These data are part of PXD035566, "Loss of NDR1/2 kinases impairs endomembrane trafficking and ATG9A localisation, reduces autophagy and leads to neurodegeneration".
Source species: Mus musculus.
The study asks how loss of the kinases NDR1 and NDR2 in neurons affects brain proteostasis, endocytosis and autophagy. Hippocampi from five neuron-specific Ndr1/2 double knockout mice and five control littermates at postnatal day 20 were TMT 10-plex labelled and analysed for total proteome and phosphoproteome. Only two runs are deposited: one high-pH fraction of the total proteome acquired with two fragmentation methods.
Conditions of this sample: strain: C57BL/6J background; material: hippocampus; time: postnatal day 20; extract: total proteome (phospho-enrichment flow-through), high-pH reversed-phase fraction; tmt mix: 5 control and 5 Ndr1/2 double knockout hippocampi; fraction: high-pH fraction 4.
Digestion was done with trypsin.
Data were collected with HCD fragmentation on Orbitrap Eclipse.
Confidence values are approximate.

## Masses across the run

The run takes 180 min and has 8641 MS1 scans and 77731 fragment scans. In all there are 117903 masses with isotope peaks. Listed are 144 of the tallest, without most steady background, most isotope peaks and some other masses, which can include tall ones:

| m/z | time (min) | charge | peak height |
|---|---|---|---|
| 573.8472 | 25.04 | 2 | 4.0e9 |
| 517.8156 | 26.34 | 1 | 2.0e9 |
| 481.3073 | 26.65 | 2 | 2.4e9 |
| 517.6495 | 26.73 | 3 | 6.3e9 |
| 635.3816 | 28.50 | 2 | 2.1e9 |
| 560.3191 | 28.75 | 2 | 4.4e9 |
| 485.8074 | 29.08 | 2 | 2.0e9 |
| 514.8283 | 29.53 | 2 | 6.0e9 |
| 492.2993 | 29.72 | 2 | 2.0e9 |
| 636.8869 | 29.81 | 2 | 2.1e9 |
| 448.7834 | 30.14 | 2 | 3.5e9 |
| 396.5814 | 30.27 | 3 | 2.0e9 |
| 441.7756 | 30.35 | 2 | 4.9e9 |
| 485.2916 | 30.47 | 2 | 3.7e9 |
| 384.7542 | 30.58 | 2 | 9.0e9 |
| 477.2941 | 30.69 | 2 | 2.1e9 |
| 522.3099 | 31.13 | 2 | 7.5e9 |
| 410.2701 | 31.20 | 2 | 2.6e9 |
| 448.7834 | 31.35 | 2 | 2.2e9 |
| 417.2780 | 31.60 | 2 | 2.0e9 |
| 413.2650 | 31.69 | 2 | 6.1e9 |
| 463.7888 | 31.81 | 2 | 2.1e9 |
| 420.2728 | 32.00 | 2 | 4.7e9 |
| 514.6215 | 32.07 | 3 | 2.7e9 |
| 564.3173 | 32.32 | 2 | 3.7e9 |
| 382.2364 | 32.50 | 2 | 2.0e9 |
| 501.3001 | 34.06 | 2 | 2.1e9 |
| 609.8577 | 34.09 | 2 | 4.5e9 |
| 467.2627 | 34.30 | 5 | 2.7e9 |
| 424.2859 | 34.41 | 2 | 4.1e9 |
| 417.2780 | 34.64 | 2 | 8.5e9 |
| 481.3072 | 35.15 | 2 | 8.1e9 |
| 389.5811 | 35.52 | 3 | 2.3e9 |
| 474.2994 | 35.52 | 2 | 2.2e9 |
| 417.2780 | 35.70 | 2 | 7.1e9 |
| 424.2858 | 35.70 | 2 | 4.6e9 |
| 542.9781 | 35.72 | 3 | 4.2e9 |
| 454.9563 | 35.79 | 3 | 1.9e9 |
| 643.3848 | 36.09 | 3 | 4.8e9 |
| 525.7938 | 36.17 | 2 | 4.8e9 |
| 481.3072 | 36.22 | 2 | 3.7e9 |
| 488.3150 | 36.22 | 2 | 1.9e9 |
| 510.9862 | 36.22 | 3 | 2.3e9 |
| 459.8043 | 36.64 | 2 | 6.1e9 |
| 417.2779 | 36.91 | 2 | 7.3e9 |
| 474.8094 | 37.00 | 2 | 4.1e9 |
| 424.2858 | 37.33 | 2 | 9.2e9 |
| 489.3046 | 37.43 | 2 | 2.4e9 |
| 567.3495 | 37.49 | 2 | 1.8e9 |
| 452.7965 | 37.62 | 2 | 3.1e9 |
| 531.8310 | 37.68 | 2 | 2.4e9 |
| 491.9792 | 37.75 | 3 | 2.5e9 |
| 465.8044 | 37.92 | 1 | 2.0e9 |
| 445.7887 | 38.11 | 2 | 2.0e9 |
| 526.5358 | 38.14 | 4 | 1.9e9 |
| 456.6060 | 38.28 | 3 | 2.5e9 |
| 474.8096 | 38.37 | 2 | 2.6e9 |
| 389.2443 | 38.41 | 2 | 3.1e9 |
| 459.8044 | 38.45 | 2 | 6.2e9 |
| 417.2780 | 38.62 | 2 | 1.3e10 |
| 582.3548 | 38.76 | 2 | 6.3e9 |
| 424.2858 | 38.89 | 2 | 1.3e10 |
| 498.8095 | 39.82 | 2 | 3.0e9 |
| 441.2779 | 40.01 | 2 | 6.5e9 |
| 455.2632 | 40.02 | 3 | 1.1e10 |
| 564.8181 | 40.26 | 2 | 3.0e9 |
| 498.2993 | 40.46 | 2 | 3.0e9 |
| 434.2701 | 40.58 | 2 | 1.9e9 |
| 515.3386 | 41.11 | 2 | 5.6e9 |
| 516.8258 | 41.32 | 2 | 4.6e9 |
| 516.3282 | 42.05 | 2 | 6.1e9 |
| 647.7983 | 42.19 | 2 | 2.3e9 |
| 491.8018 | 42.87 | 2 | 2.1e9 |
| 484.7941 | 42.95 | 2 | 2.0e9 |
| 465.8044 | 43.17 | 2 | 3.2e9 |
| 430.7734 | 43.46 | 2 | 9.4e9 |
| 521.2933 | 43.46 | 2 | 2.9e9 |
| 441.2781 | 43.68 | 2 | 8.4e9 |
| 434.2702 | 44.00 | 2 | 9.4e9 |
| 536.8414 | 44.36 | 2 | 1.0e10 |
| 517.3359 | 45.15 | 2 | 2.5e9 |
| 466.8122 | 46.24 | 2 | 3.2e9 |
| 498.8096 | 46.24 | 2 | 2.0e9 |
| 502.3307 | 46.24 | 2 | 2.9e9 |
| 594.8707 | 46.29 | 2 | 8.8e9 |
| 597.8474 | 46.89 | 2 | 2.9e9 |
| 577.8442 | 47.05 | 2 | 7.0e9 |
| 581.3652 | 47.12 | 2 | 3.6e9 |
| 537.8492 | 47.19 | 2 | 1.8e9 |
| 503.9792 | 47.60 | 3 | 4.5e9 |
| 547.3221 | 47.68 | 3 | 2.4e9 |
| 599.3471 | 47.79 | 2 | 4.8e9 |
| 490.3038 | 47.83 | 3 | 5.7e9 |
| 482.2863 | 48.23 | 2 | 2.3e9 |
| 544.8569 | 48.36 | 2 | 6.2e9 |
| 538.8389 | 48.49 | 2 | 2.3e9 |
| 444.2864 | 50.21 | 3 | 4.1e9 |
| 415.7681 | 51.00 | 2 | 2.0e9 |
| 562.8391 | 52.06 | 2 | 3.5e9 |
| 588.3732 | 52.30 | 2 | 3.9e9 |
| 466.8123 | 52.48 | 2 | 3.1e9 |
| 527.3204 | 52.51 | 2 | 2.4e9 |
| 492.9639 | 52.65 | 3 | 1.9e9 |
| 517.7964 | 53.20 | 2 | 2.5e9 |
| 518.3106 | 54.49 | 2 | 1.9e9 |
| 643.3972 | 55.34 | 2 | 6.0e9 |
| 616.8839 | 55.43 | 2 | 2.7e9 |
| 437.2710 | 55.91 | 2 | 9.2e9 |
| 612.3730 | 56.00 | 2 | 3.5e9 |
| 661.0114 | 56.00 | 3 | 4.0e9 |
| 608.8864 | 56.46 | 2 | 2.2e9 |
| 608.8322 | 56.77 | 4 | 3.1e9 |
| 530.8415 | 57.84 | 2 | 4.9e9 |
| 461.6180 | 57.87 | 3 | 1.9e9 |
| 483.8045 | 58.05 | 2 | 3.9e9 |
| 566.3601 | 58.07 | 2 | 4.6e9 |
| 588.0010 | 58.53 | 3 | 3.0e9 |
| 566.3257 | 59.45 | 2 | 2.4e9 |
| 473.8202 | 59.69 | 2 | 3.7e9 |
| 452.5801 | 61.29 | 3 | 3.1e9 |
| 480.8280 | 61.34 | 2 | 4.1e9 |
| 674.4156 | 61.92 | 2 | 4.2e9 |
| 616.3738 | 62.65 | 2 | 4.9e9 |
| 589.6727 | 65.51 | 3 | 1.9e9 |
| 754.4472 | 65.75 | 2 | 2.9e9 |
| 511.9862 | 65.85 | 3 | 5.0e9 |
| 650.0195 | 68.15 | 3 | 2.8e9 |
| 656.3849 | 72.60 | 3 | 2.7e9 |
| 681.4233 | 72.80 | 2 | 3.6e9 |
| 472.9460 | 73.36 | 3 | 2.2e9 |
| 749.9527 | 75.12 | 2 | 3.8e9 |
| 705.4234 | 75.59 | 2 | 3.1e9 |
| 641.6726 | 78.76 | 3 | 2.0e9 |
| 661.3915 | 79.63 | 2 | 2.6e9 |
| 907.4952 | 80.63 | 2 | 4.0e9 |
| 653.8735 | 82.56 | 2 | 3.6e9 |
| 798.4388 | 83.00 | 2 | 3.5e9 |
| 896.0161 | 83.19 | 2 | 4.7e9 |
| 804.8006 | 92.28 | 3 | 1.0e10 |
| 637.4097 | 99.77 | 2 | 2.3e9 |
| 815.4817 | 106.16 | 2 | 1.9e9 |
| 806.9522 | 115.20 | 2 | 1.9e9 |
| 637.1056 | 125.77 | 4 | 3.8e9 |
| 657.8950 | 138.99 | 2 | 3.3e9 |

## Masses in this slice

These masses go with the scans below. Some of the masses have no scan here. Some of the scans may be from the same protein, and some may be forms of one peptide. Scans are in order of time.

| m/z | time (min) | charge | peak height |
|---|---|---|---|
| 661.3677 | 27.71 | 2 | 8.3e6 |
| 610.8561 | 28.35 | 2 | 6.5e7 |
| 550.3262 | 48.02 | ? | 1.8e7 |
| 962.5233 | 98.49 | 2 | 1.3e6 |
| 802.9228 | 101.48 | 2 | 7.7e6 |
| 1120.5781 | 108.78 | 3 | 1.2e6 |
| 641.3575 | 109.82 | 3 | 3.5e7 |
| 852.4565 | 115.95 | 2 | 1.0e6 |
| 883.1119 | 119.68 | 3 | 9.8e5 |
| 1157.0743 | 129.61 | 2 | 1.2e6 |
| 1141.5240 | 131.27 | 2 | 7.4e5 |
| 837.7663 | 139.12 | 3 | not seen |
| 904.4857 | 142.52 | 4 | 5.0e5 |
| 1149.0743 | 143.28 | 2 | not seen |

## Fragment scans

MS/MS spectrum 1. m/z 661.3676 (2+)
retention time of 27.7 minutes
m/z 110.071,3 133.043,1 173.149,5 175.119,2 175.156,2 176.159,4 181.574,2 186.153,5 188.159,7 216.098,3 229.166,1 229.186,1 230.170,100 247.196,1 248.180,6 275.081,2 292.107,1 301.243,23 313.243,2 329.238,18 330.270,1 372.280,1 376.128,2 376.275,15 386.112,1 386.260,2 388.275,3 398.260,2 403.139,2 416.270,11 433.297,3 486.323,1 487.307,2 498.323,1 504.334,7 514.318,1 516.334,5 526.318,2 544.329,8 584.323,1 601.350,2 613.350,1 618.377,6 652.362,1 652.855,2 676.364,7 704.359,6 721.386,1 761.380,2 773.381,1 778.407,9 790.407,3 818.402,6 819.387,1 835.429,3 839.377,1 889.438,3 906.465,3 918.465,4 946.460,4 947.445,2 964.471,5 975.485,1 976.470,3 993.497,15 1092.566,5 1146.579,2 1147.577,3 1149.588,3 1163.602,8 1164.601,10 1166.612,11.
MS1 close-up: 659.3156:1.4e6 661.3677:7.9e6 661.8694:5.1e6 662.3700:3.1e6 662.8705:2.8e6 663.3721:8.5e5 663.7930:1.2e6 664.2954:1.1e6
Explained peaks:
230.170: whole tag
301.243: a1
329.238: b1
993.497: y6
376.275: y1
416.270: b2
778.407: y4
544.329: b3
504.334: y2
676.364: a4
618.377: y3
818.402: b5
704.359: b4
516.334: a3
946.460: b6
918.465: a6
906.465: y5
216.098: int(SQ)
976.470: y6-NH3
790.407: a5
889.438: y5-NH3
388.275: a2
487.307: y2-NH3
275.081: int(C[+57.0215]N)
403.139: int(QC[+57.0215]N)
652.855: parent-NH3^2
526.318: b3-H2O
761.380: y4-NH3
398.260: b2-H2O
601.350: y3-NH3
376.128: int(SQC[+57.0215])
133.043: imm C(cam)
486.323: y2-H2O
975.485: y6-H2O
652.362: parent-H2O^2
Potential peptides:
#1 [+229.1629]-VSQC[+57.0215]NQK[+229.1629] 0.99
From: Ras GTPase-activating protein 3 (Rasa3, Q60790)

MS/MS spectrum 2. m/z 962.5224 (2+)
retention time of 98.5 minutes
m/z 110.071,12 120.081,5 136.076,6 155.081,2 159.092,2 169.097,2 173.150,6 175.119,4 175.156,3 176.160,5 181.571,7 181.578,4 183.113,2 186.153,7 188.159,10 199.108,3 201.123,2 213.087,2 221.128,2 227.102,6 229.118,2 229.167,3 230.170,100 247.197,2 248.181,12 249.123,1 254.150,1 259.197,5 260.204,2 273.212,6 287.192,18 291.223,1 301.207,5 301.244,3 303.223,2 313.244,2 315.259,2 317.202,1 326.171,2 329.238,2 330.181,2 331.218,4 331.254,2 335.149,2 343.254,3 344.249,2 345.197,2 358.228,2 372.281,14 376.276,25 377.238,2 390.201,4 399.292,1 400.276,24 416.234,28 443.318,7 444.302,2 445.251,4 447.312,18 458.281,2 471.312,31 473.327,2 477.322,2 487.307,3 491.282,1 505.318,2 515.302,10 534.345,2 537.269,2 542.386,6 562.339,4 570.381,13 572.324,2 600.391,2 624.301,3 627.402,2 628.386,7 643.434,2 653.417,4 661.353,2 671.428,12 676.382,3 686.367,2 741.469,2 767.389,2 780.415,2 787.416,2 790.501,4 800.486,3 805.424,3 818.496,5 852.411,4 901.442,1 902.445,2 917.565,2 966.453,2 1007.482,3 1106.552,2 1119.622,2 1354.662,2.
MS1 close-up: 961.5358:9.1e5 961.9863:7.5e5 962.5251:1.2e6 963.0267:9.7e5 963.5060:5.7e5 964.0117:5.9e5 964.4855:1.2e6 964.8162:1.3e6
Explained peaks:
230.170: whole tag
471.312: b3
376.276: y1
400.276: b2
287.192: b1
447.312: y2
372.281: a2
570.381: b4
671.428: b5
443.318: a3
542.386: a4
120.081: imm F
818.496: b6
259.197: a1
653.417: b5-H2O
562.339: y3
790.501: a6
1007.482: y7
800.486: b6-H2O
676.382: y4
805.424: y5
917.565: b7
902.445: y6-H2O
643.434: a5
1119.622: b9
1106.552: y8
1354.662: y10
787.416: y5-H2O
Potential peptides:
#1 [+229.1629]-GLAVTFVSDENDAK[+229.1629] 0.99
From: ATP-dependent RNA helicase DDX39A (Ddx39a, Q8VDW0)

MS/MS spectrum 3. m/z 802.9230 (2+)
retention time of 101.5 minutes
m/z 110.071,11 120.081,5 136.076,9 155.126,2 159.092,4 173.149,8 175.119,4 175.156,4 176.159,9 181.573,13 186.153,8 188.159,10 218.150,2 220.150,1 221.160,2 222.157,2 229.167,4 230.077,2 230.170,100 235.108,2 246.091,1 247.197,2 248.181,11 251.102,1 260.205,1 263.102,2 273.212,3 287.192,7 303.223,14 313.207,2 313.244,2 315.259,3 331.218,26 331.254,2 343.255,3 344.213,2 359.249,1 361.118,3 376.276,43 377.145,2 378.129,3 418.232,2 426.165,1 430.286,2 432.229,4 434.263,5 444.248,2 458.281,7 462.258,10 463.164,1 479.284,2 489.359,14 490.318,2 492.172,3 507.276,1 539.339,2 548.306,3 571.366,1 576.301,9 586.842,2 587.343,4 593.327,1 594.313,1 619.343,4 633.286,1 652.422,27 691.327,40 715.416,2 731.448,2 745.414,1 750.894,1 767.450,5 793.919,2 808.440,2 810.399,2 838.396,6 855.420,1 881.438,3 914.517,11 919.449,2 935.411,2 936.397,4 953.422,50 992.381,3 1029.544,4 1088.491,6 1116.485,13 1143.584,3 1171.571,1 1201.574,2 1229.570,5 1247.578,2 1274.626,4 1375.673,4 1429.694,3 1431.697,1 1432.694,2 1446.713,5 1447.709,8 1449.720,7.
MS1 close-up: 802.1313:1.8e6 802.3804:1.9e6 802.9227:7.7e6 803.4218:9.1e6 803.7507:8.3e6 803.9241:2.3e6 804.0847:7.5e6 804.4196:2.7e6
Explained peaks:
230.170: whole tag
953.422: b6
376.276: y1
691.327: b4
652.422: y3
331.218: b1
303.223: a1
489.359: y2
1116.485: b7
914.517: y5
462.258: b2
136.076: imm Y
576.301: b3
1088.491: a7
838.396: b5
120.081: imm F
1229.570: b8
767.450: y4
434.263: a2
936.397: b6-NH3
1029.544: y6
1274.626: y8
548.306: a3
1143.584: y7
361.118: int(MND)
492.172: int(NDFD)
378.129: int(DFD)
935.411: b6-H2O
1201.574: a8
810.399: a5
263.102: int(DF)
230.077: int(ND)
235.108: int(DF-CO)
444.248: b2-H2O
793.919: parent-H2O^2
377.145: int(NDF)
246.091: int(MN)
359.249: y1-NH3
426.165: int(FDY)
Potential peptides:
#1 [+229.1629]-TMNDFDYLK[+229.1629] 0.99
From: RAC-beta serine/threonine-protein kinase (Akt2, Q60823) (or a close relative)

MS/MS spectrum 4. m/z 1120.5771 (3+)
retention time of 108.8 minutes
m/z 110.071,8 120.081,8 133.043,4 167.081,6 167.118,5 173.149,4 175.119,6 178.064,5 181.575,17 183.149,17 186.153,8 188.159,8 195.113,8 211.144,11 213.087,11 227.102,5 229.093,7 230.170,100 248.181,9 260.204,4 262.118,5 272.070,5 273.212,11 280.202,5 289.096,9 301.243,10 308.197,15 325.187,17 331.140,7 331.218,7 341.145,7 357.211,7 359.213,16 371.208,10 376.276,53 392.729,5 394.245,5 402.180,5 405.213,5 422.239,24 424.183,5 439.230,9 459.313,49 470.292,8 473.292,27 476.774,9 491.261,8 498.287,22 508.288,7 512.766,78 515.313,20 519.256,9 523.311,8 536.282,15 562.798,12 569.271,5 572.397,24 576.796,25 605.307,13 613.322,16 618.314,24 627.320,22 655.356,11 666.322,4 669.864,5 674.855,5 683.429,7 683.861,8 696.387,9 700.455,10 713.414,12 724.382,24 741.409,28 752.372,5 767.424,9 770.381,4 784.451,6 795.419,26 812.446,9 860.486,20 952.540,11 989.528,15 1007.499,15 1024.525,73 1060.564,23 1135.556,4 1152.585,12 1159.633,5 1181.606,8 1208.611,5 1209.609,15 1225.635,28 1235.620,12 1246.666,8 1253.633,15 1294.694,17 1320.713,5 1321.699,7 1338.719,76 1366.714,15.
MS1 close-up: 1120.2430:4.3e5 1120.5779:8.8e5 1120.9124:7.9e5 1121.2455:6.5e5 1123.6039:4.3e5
Explained peaks:
230.170: whole tag
512.766: b7^2
1338.719: a10
1024.525: b7
376.276: y1
459.313: y2-CH4SO
1225.635: a9
741.409: b4
795.419: b5-NH3
576.796: b8^2
572.397: y3-CH4SO
422.239: int(PPLN)
724.382: b4-NH3
618.314: b9-H2O^2
1060.564: y7-CH4SO
627.320: b9^2
498.287: b2-NH3
515.313: b2
860.486: y5-CH4SO
325.187: int(PLN)
359.213: b1
1253.633: b9
1007.499: b7-NH3
989.528: y6-CH4SO
1366.714: b10
308.197: int(LPP)
1209.609: b20-NH3^2
536.282: int(PPLNN)
713.414: a4
1235.620: b9-H2O
1152.585: b8
700.455: y4-CH4SO
371.208: b4^2
812.446: b5
439.230: int(PLNN)
683.861: b10^2
1246.666: y9-CH4SO
120.081: imm F
523.311: y2
341.145: int(PDQ)
331.218: a1
784.451: a5
674.855: b10-H2O^2
1159.633: y8-CH4SO
405.213: int(FSVA)
402.180: int(C[+57.0215]QL)
1135.556: b8-NH3
133.043: imm C(cam)
Potential peptides:
#1 [+229.1629]-ERPEAPDQTLPPLNNFSVAEC[+57.0215]QLM[+15.9949]K[+229.1629] with an M+1 precursor 0.90
From: RAC-beta serine/threonine-protein kinase (Akt2, Q60823)

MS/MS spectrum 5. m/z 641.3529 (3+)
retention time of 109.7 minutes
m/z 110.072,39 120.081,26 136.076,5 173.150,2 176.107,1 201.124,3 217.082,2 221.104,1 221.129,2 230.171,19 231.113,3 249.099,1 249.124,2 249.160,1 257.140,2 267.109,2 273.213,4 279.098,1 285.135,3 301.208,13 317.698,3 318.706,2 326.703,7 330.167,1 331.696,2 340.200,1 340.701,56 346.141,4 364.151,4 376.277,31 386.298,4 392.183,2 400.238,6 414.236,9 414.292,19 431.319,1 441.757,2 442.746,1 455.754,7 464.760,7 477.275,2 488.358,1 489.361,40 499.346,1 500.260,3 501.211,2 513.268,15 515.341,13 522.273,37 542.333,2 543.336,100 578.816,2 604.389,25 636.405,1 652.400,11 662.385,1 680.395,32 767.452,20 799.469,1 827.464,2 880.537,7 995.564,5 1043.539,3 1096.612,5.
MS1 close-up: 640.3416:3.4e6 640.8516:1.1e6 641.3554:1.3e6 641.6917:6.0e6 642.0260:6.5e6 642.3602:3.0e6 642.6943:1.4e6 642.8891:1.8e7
Explained peaks: nothing assigned
Potential peptides: unknown

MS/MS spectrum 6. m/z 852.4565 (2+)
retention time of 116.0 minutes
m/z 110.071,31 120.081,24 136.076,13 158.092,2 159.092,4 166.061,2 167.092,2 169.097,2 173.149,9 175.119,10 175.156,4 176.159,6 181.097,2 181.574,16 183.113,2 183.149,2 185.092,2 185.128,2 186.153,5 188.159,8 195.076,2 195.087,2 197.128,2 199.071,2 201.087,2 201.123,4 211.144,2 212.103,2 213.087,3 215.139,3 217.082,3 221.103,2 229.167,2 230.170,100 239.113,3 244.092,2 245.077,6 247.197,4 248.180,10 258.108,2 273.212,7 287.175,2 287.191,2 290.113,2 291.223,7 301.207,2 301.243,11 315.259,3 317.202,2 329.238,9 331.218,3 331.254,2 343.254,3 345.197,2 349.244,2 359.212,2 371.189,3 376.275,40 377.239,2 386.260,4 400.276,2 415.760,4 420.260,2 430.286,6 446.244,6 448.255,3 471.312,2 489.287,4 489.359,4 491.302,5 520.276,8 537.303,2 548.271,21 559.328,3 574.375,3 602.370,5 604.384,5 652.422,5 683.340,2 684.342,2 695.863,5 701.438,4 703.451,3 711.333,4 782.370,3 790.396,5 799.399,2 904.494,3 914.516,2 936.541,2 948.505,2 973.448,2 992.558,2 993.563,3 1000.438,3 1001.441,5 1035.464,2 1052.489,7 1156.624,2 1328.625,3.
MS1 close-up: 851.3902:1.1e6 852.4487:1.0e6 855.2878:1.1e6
Compared with scan 3, this peptide measures about 99.07 Da heavier. Shared peaks include scan 3's y1, y2, y3 and y5. Moved by the same mass: scan 3's b1 to 430.286 (b2 here), b4 to 790.396 (b5 here), b6 to 1052.489 (b7 here).
Explained peaks:
230.170: whole tag
376.275: y1
120.081: imm F
136.076: imm Y
301.243: a1
329.238: b1
1052.489: b7
430.286: b2
790.396: b5
652.422: y3
489.359: y2
914.516: y5
1035.464: b7-NH3
Potential peptides:
#1 [+229.1629]-VTMNDFDYLK[+229.1629] 0.99
From: RAC-beta serine/threonine-protein kinase (Akt2, Q60823)

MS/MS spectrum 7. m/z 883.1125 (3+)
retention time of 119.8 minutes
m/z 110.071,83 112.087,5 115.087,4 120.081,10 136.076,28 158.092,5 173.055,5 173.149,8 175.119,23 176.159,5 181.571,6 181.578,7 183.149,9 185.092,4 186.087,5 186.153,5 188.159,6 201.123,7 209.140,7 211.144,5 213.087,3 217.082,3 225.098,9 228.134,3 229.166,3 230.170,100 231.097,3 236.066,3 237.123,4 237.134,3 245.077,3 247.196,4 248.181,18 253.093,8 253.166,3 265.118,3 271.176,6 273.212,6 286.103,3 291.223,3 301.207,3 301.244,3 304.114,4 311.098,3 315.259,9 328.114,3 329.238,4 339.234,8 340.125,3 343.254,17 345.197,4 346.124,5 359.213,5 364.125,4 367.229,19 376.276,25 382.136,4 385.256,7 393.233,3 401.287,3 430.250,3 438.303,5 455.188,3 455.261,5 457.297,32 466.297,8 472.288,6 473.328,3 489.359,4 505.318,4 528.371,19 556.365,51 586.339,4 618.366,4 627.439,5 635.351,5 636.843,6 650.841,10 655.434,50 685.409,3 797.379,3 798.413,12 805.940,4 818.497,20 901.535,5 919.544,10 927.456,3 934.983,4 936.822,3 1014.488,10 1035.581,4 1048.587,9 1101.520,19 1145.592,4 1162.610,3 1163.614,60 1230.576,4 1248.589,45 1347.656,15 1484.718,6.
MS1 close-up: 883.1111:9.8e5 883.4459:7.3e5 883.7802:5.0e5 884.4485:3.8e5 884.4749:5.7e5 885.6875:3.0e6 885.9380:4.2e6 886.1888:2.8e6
Explained peaks:
230.170: whole tag
110.071: imm H
1163.614: b8
556.365: b3
655.434: b4
1248.589: y10
457.297: b2
136.076: imm Y
175.119: y1
818.497: b5
1101.520: y9
528.371: a3
343.254: b1
1347.656: y11
798.413: y6
1014.488: y8
120.081: imm F
919.544: b6
650.841: b9^2
183.149: int(PL-CO)
225.098: int(DH-CO)
1048.587: b7
315.259: a1
253.093: int(DH)
209.140: int(HV-CO)
385.256: y3
472.288: y4
1484.718: y12
271.176: y2-NH3
455.261: y4-NH3
211.144: int(PL)
346.124: int(TED)
627.439: a4
635.351: y5
158.092: y1-NH3
112.087: imm R-NH3
901.535: b6-H2O
185.092: int(SP)
1230.576: y10-H2O
304.114: int(SSE)
237.123: int(YT-CO)
382.136: int(EDH)
364.125: int(EDH-H2O)
265.118: int(YT)
328.114: int(TED-H2O)
245.077: int(ED)
237.134: int(HV)
927.456: y7
213.087: int(TE-H2O)
217.082: int(SE)
286.103: int(SSE-H2O)
231.097: int(TE)
228.134: y4-NH3^2
Potential peptides:
#1 [+229.1629]-LNVVYTEDHVFSSEYYSPLR 0.99
From: Ras GTPase-activating protein 3 (Rasa3, Q60790)

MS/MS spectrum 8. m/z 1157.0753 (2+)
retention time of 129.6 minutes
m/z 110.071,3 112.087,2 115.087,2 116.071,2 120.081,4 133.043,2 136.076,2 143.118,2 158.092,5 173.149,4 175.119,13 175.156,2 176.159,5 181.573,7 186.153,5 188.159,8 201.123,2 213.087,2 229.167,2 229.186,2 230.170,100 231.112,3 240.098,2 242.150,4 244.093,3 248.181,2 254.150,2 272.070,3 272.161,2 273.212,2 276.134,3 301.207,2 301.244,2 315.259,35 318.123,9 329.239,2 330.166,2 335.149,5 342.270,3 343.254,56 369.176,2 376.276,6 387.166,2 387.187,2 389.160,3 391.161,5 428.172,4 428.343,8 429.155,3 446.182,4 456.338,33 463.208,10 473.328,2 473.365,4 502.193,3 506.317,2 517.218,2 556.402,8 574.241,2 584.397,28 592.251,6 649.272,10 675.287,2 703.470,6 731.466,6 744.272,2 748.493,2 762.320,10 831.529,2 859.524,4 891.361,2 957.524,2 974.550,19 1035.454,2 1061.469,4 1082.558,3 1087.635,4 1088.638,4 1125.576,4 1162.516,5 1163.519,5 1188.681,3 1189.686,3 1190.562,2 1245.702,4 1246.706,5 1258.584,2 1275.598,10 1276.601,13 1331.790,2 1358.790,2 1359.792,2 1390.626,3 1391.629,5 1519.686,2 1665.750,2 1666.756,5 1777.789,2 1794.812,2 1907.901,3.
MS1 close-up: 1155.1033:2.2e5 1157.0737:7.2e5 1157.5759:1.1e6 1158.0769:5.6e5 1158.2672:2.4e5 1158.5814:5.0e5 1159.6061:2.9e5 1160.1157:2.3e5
Explained peaks:
230.170: whole tag
343.254: b1
315.259: a1
456.338: b2
584.397: b3
974.550: b6
1276.601: y11-CH4SO iso1
175.119: y1
463.208: y3
762.320: y6-CH4SO
1275.598: y11-CH4SO
318.123: y2-NH3
556.402: a3
428.343: a2
731.466: b4
703.470: a4
592.251: y4
158.092: y1-NH3
1246.706: b9 iso1
391.161: int(FQD)
1391.629: y12-CH4SO iso1
1163.519: y10-CH4SO iso1
1162.516: y10-CH4SO
335.149: y2
1088.638: b7 iso1
1061.469: y9-CH4SO
242.150: int(LQ)
859.524: b5
446.182: y3-NH3
1245.702: b9
120.081: imm F
1087.635: b7
1390.626: y12-CH4SO
276.134: int(QF)
244.093: int(QD)
1189.686: b8 iso1
1188.681: b8
675.287: y5-CH4SO
891.361: y7-CH4SO
831.529: a5
1359.792: b10 iso1
1665.750: y14-CH4SO
574.241: y4-H2O
133.043: imm C(cam)
254.150: int(LTG-H2O)
387.187: int(DLTG)
330.166: int(DLT)
957.524: b6-NH3
1358.790: b10
112.087: imm R-NH3
272.161: int(LTG)
Potential peptides:
#1 [+229.1629]-LLQFQDLTGIESM[+15.9949]EQC[+57.0215]R 0.99
From: FAS-associated factor 2 (Faf2, Q3TDN2)

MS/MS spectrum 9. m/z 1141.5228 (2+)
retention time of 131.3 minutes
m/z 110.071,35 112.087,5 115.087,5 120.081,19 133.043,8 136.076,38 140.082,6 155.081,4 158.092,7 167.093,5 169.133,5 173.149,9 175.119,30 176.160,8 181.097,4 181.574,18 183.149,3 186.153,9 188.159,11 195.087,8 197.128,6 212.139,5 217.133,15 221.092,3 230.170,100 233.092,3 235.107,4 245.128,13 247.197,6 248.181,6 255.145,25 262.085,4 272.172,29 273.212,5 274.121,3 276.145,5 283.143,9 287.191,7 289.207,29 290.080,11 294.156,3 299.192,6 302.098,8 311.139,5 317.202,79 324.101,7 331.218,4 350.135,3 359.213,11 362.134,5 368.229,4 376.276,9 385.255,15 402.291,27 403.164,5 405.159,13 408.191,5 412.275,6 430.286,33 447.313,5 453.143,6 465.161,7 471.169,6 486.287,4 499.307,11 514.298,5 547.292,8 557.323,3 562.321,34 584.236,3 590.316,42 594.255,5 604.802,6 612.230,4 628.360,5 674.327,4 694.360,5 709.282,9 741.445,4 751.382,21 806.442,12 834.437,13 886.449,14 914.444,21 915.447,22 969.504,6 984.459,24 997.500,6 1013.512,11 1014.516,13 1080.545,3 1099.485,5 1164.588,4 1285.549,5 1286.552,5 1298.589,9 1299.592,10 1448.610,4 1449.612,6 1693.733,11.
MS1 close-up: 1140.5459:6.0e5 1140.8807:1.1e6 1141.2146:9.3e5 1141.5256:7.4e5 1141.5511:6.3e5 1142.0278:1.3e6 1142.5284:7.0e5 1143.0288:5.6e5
Explained peaks:
230.170: whole tag
317.202: b1
590.316: b3
136.076: imm Y
562.321: a3
430.286: b2
175.119: y1
272.172: y2
289.207: a1
402.291: a2
255.145: y2-NH3
984.459: y7
120.081: imm F
385.255: y3
217.133: int(PF-CO)
834.437: b5
405.159: int(C[+57.0215]PF)
245.128: int(PF)
806.442: a5
290.080: int(C[+57.0215]E)
1299.592: b9 iso1
709.282: int(PFYGED)
1298.589: b9
283.143: int(FY-CO)
302.098: int(GED)
133.043: imm C(cam)
465.161: int(YGED)
324.101: int(YC[+57.0215])
158.092: y1-NH3
1449.612: y11 iso1
453.143: int(YC[+57.0215]E)
412.275: b2-H2O
471.169: int(FYC[+57.0215])
997.500: b6
969.504: a6
311.139: int(FY)
1099.485: y8
1286.552: y10 iso1
1285.549: y10
594.255: int(PFYGE)
408.191: int(PFY)
403.164: int(C[+57.0215]EI)
112.087: imm R-NH3
514.298: y4
674.327: y5
1448.610: y11
262.085: int(C[+57.0215]E-CO)
368.229: y3-NH3
350.135: int(YGE)
221.092: int(YG)
274.121: int(LC[+57.0215])
Potential peptides:
#1 [+229.1629]-SLC[+57.0215]PFYGEDFYC[+57.0215]EIPR 0.99
From: Ras GTPase-activating protein 3 (Rasa3, Q60790)
Probably mixed in: [+229.1629]-ESTFGYVHGVSGPVVTAC[+57.0215]DM[+15.9949]AGAAMYELVR (3+, m/z 1140.55): b3 547.292, b4 694.360, b5 751.382, b6 914.444, b7 1013.512, y10 1080.545

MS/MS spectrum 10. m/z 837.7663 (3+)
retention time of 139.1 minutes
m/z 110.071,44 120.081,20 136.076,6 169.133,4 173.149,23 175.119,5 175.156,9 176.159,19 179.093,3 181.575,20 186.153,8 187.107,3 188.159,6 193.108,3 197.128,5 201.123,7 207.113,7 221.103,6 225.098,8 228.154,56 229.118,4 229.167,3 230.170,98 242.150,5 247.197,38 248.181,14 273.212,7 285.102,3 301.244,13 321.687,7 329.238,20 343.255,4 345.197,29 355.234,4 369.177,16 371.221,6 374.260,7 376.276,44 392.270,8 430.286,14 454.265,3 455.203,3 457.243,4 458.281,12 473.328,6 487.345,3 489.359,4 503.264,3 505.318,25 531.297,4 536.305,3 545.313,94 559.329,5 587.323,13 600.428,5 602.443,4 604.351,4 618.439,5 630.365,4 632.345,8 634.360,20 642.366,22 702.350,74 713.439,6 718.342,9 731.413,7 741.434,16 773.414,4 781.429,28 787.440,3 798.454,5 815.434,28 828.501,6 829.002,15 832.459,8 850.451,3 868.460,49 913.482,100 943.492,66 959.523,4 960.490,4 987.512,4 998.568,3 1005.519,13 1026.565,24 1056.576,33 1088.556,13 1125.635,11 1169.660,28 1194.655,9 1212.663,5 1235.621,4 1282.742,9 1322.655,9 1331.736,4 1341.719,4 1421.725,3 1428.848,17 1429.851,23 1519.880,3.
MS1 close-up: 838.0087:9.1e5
Explained peaks:
913.482: b7
230.170: whole tag
545.313: b3
868.460: y5
110.071: imm H
376.276: y1
781.429: y4
505.318: y2
1026.565: b8
642.366: b4
120.081: imm F
329.238: b1
634.360: y3
741.434: b5
369.177: int(DPVG)
430.286: b2
1088.556: y7-CH4SO
1005.519: y6
301.244: a1
1125.635: b9
1322.655: y9-CH4SO
1194.655: b10-H2O
713.439: a5
798.454: b6
1212.663: b10
1235.621: y8-CH4SO
987.512: y6-H2O
1341.719: b11-H2O
1421.725: y10-CH4SO
850.451: y5-H2O
503.264: y6^2
998.568: a8
Potential peptides:
#1 [+229.1629]-VTDPVGDIVSFM[+15.9949]HSFEEK[+229.1629] 0.99
From: FAS-associated factor 2 (Faf2, Q3TDN2)

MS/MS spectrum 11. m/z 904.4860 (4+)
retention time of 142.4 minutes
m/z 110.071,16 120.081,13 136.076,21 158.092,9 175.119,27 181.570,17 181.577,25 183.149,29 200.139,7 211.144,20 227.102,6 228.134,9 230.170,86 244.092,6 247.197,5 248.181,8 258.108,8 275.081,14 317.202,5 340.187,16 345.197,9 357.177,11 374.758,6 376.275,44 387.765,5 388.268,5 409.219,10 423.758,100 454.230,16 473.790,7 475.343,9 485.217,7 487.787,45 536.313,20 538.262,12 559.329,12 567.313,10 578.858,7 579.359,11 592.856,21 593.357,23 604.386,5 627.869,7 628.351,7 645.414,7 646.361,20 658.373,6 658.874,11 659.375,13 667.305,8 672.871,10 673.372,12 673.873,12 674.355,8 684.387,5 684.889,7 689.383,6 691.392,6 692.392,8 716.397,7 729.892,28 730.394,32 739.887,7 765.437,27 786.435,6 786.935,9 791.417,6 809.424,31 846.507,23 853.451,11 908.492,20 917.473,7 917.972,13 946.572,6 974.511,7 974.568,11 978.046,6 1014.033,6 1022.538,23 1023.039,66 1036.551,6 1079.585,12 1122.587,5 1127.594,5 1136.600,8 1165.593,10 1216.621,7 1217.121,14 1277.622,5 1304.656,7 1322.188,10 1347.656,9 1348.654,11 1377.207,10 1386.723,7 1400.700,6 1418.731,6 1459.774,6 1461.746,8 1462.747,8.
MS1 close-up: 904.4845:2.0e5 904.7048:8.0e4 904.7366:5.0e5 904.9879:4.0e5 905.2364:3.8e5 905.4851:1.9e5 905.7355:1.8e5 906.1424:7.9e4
Explained peaks:
423.758: b4^2
230.170: whole tag
487.787: b5^2
730.394: b9^2 iso1
729.892: b9^2
175.119: y1
1022.538: y17^2
846.507: b4
593.357: b7^2 iso1
592.856: b7^2
536.313: b6^2
454.230: int(DQPL)
340.187: int(PIE)
917.972: y15^2 iso1
120.081: imm F
673.873: b8^2 iso2
673.372: b8^2 iso1
538.262: y4
974.568: b5
357.177: int(IEN)
1348.654: y11-NH3 iso1
567.313: int(PIENI)
409.219: y3
672.871: b8^2
158.092: y1-NH3
1347.656: y11-NH3
786.935: b10^2 iso1
667.305: y5
485.217: int(PLC[+57.0215]N)
917.473: y15^2
786.435: b10^2
946.572: a5
658.373: int(K[+229.1629]GDQ)
1014.033: y17-NH3^2
317.202: b1
1127.594: y19-NH3^2
Potential peptides:
#1 [+229.1629]-SK[+229.1629]GDQPLC[+57.0215]NIPIENILAVERLEEESFR 0.99
From: Ras GTPase-activating protein 3 (Rasa3, Q60790)
Probably mixed in: [+229.1629]-TVESYVQEVVGQDK[+229.1629]PVFMEEVPLAHTAR (4+, m/z 904.98): b3 559.329, b4 646.361, y7 765.437, b5 809.424, b6 908.492, b7 1036.551, y10 1122.587, b8 1165.593, y12 1400.700

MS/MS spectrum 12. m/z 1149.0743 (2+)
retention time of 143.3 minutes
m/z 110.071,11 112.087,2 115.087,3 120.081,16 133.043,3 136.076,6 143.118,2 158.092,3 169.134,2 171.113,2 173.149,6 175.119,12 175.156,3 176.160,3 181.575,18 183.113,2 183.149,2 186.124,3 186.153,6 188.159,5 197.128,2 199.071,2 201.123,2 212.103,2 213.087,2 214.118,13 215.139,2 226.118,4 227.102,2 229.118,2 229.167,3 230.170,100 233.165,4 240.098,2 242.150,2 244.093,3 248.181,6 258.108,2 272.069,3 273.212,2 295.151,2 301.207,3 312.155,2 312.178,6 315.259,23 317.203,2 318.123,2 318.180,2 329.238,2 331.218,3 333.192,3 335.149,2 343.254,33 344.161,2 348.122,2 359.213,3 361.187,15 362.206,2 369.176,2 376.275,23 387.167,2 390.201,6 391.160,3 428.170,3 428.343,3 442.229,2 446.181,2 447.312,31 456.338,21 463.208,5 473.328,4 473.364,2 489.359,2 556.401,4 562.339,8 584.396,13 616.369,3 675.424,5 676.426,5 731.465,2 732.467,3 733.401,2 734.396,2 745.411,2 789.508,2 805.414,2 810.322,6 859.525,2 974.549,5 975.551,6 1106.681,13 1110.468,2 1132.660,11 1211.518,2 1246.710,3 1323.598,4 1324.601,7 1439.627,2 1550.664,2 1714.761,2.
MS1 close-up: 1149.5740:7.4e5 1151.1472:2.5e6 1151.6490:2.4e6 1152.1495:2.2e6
Against scan 8, the neutral mass is about 16.00 Da lighter. The peaks in common include scan 8's b2, b3, b4, b5, b6, y1, y2 and y3.
Explained peaks:
230.170: whole tag
343.254: b1
315.259: a1
456.338: b2
120.081: imm F
584.396: b3
175.119: y1
810.322: y6
463.208: y3
974.549: b6
556.401: a3
1323.598: y11
428.343: a2
391.160: int(FQD)
133.043: imm C(cam)
158.092: y1-NH3
318.123: y2-NH3
446.181: y3-NH3
335.149: y2
859.525: b5
731.465: b4
112.087: imm R-NH3
348.122: int(ESM)
Potential peptides:
#1 [+229.1629]-LLQFQDLTGIESMEQC[+57.0215]R 0.99
From: FAS-associated factor 2 (Faf2, Q3TDN2)

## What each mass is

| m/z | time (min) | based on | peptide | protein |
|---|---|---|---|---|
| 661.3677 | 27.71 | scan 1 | [+229.1629]-VSQC[+57.0215]NQK[+229.1629] | Rasa3 |
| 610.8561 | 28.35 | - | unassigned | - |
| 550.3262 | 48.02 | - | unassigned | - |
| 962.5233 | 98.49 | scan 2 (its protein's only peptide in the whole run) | [+229.1629]-GLAVTFVSDENDAK[+229.1629] | Ddx39a (rests on one peptide) |
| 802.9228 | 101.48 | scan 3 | [+229.1629]-TMNDFDYLK[+229.1629] | Akt2 (or a close relative) |
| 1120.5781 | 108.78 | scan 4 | [+229.1629]-ERPEAPDQTLPPLNNFSVAEC[+57.0215]QLM[+15.9949]K[+229.1629] with an M+1 precursor | Akt2 |
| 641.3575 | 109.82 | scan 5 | unassigned | - |
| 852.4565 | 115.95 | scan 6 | [+229.1629]-VTMNDFDYLK[+229.1629] | Akt2 |
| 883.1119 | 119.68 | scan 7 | [+229.1629]-LNVVYTEDHVFSSEYYSPLR | Rasa3 |
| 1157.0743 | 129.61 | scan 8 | [+229.1629]-LLQFQDLTGIESM[+15.9949]EQC[+57.0215]R | Faf2 |
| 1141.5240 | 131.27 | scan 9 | [+229.1629]-SLC[+57.0215]PFYGEDFYC[+57.0215]EIPR | Rasa3 |
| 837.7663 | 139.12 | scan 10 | [+229.1629]-VTDPVGDIVSFM[+15.9949]HSFEEK[+229.1629] | Faf2 |
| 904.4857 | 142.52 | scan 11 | [+229.1629]-SK[+229.1629]GDQPLC[+57.0215]NIPIENILAVERLEEESFR | Rasa3 |
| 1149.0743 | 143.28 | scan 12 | [+229.1629]-LLQFQDLTGIESMEQC[+57.0215]R | Faf2 |

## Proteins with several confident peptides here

- Scans 1, 7, 9 and 11: 4 peptides of Ras GTPase-activating protein 3 (Rasa3, Q60790). These scans cover residues 56-71, 285-304, 615-641 and 675-681 of its 834 residues.
- Scans 3, 4 and 6: 3 peptides of RAC-beta serine/threonine-protein kinase (Akt2, Q60823). These scans cover residues 40-64 and 147-156 of its 481 residues. 1 of the peptides could also come from a close relative.
- Scans 8, 10 and 12: 2 peptides of FAS-associated factor 2 (Faf2, Q3TDN2). These scans cover residues 17-33 and 129-146 of its 445 residues.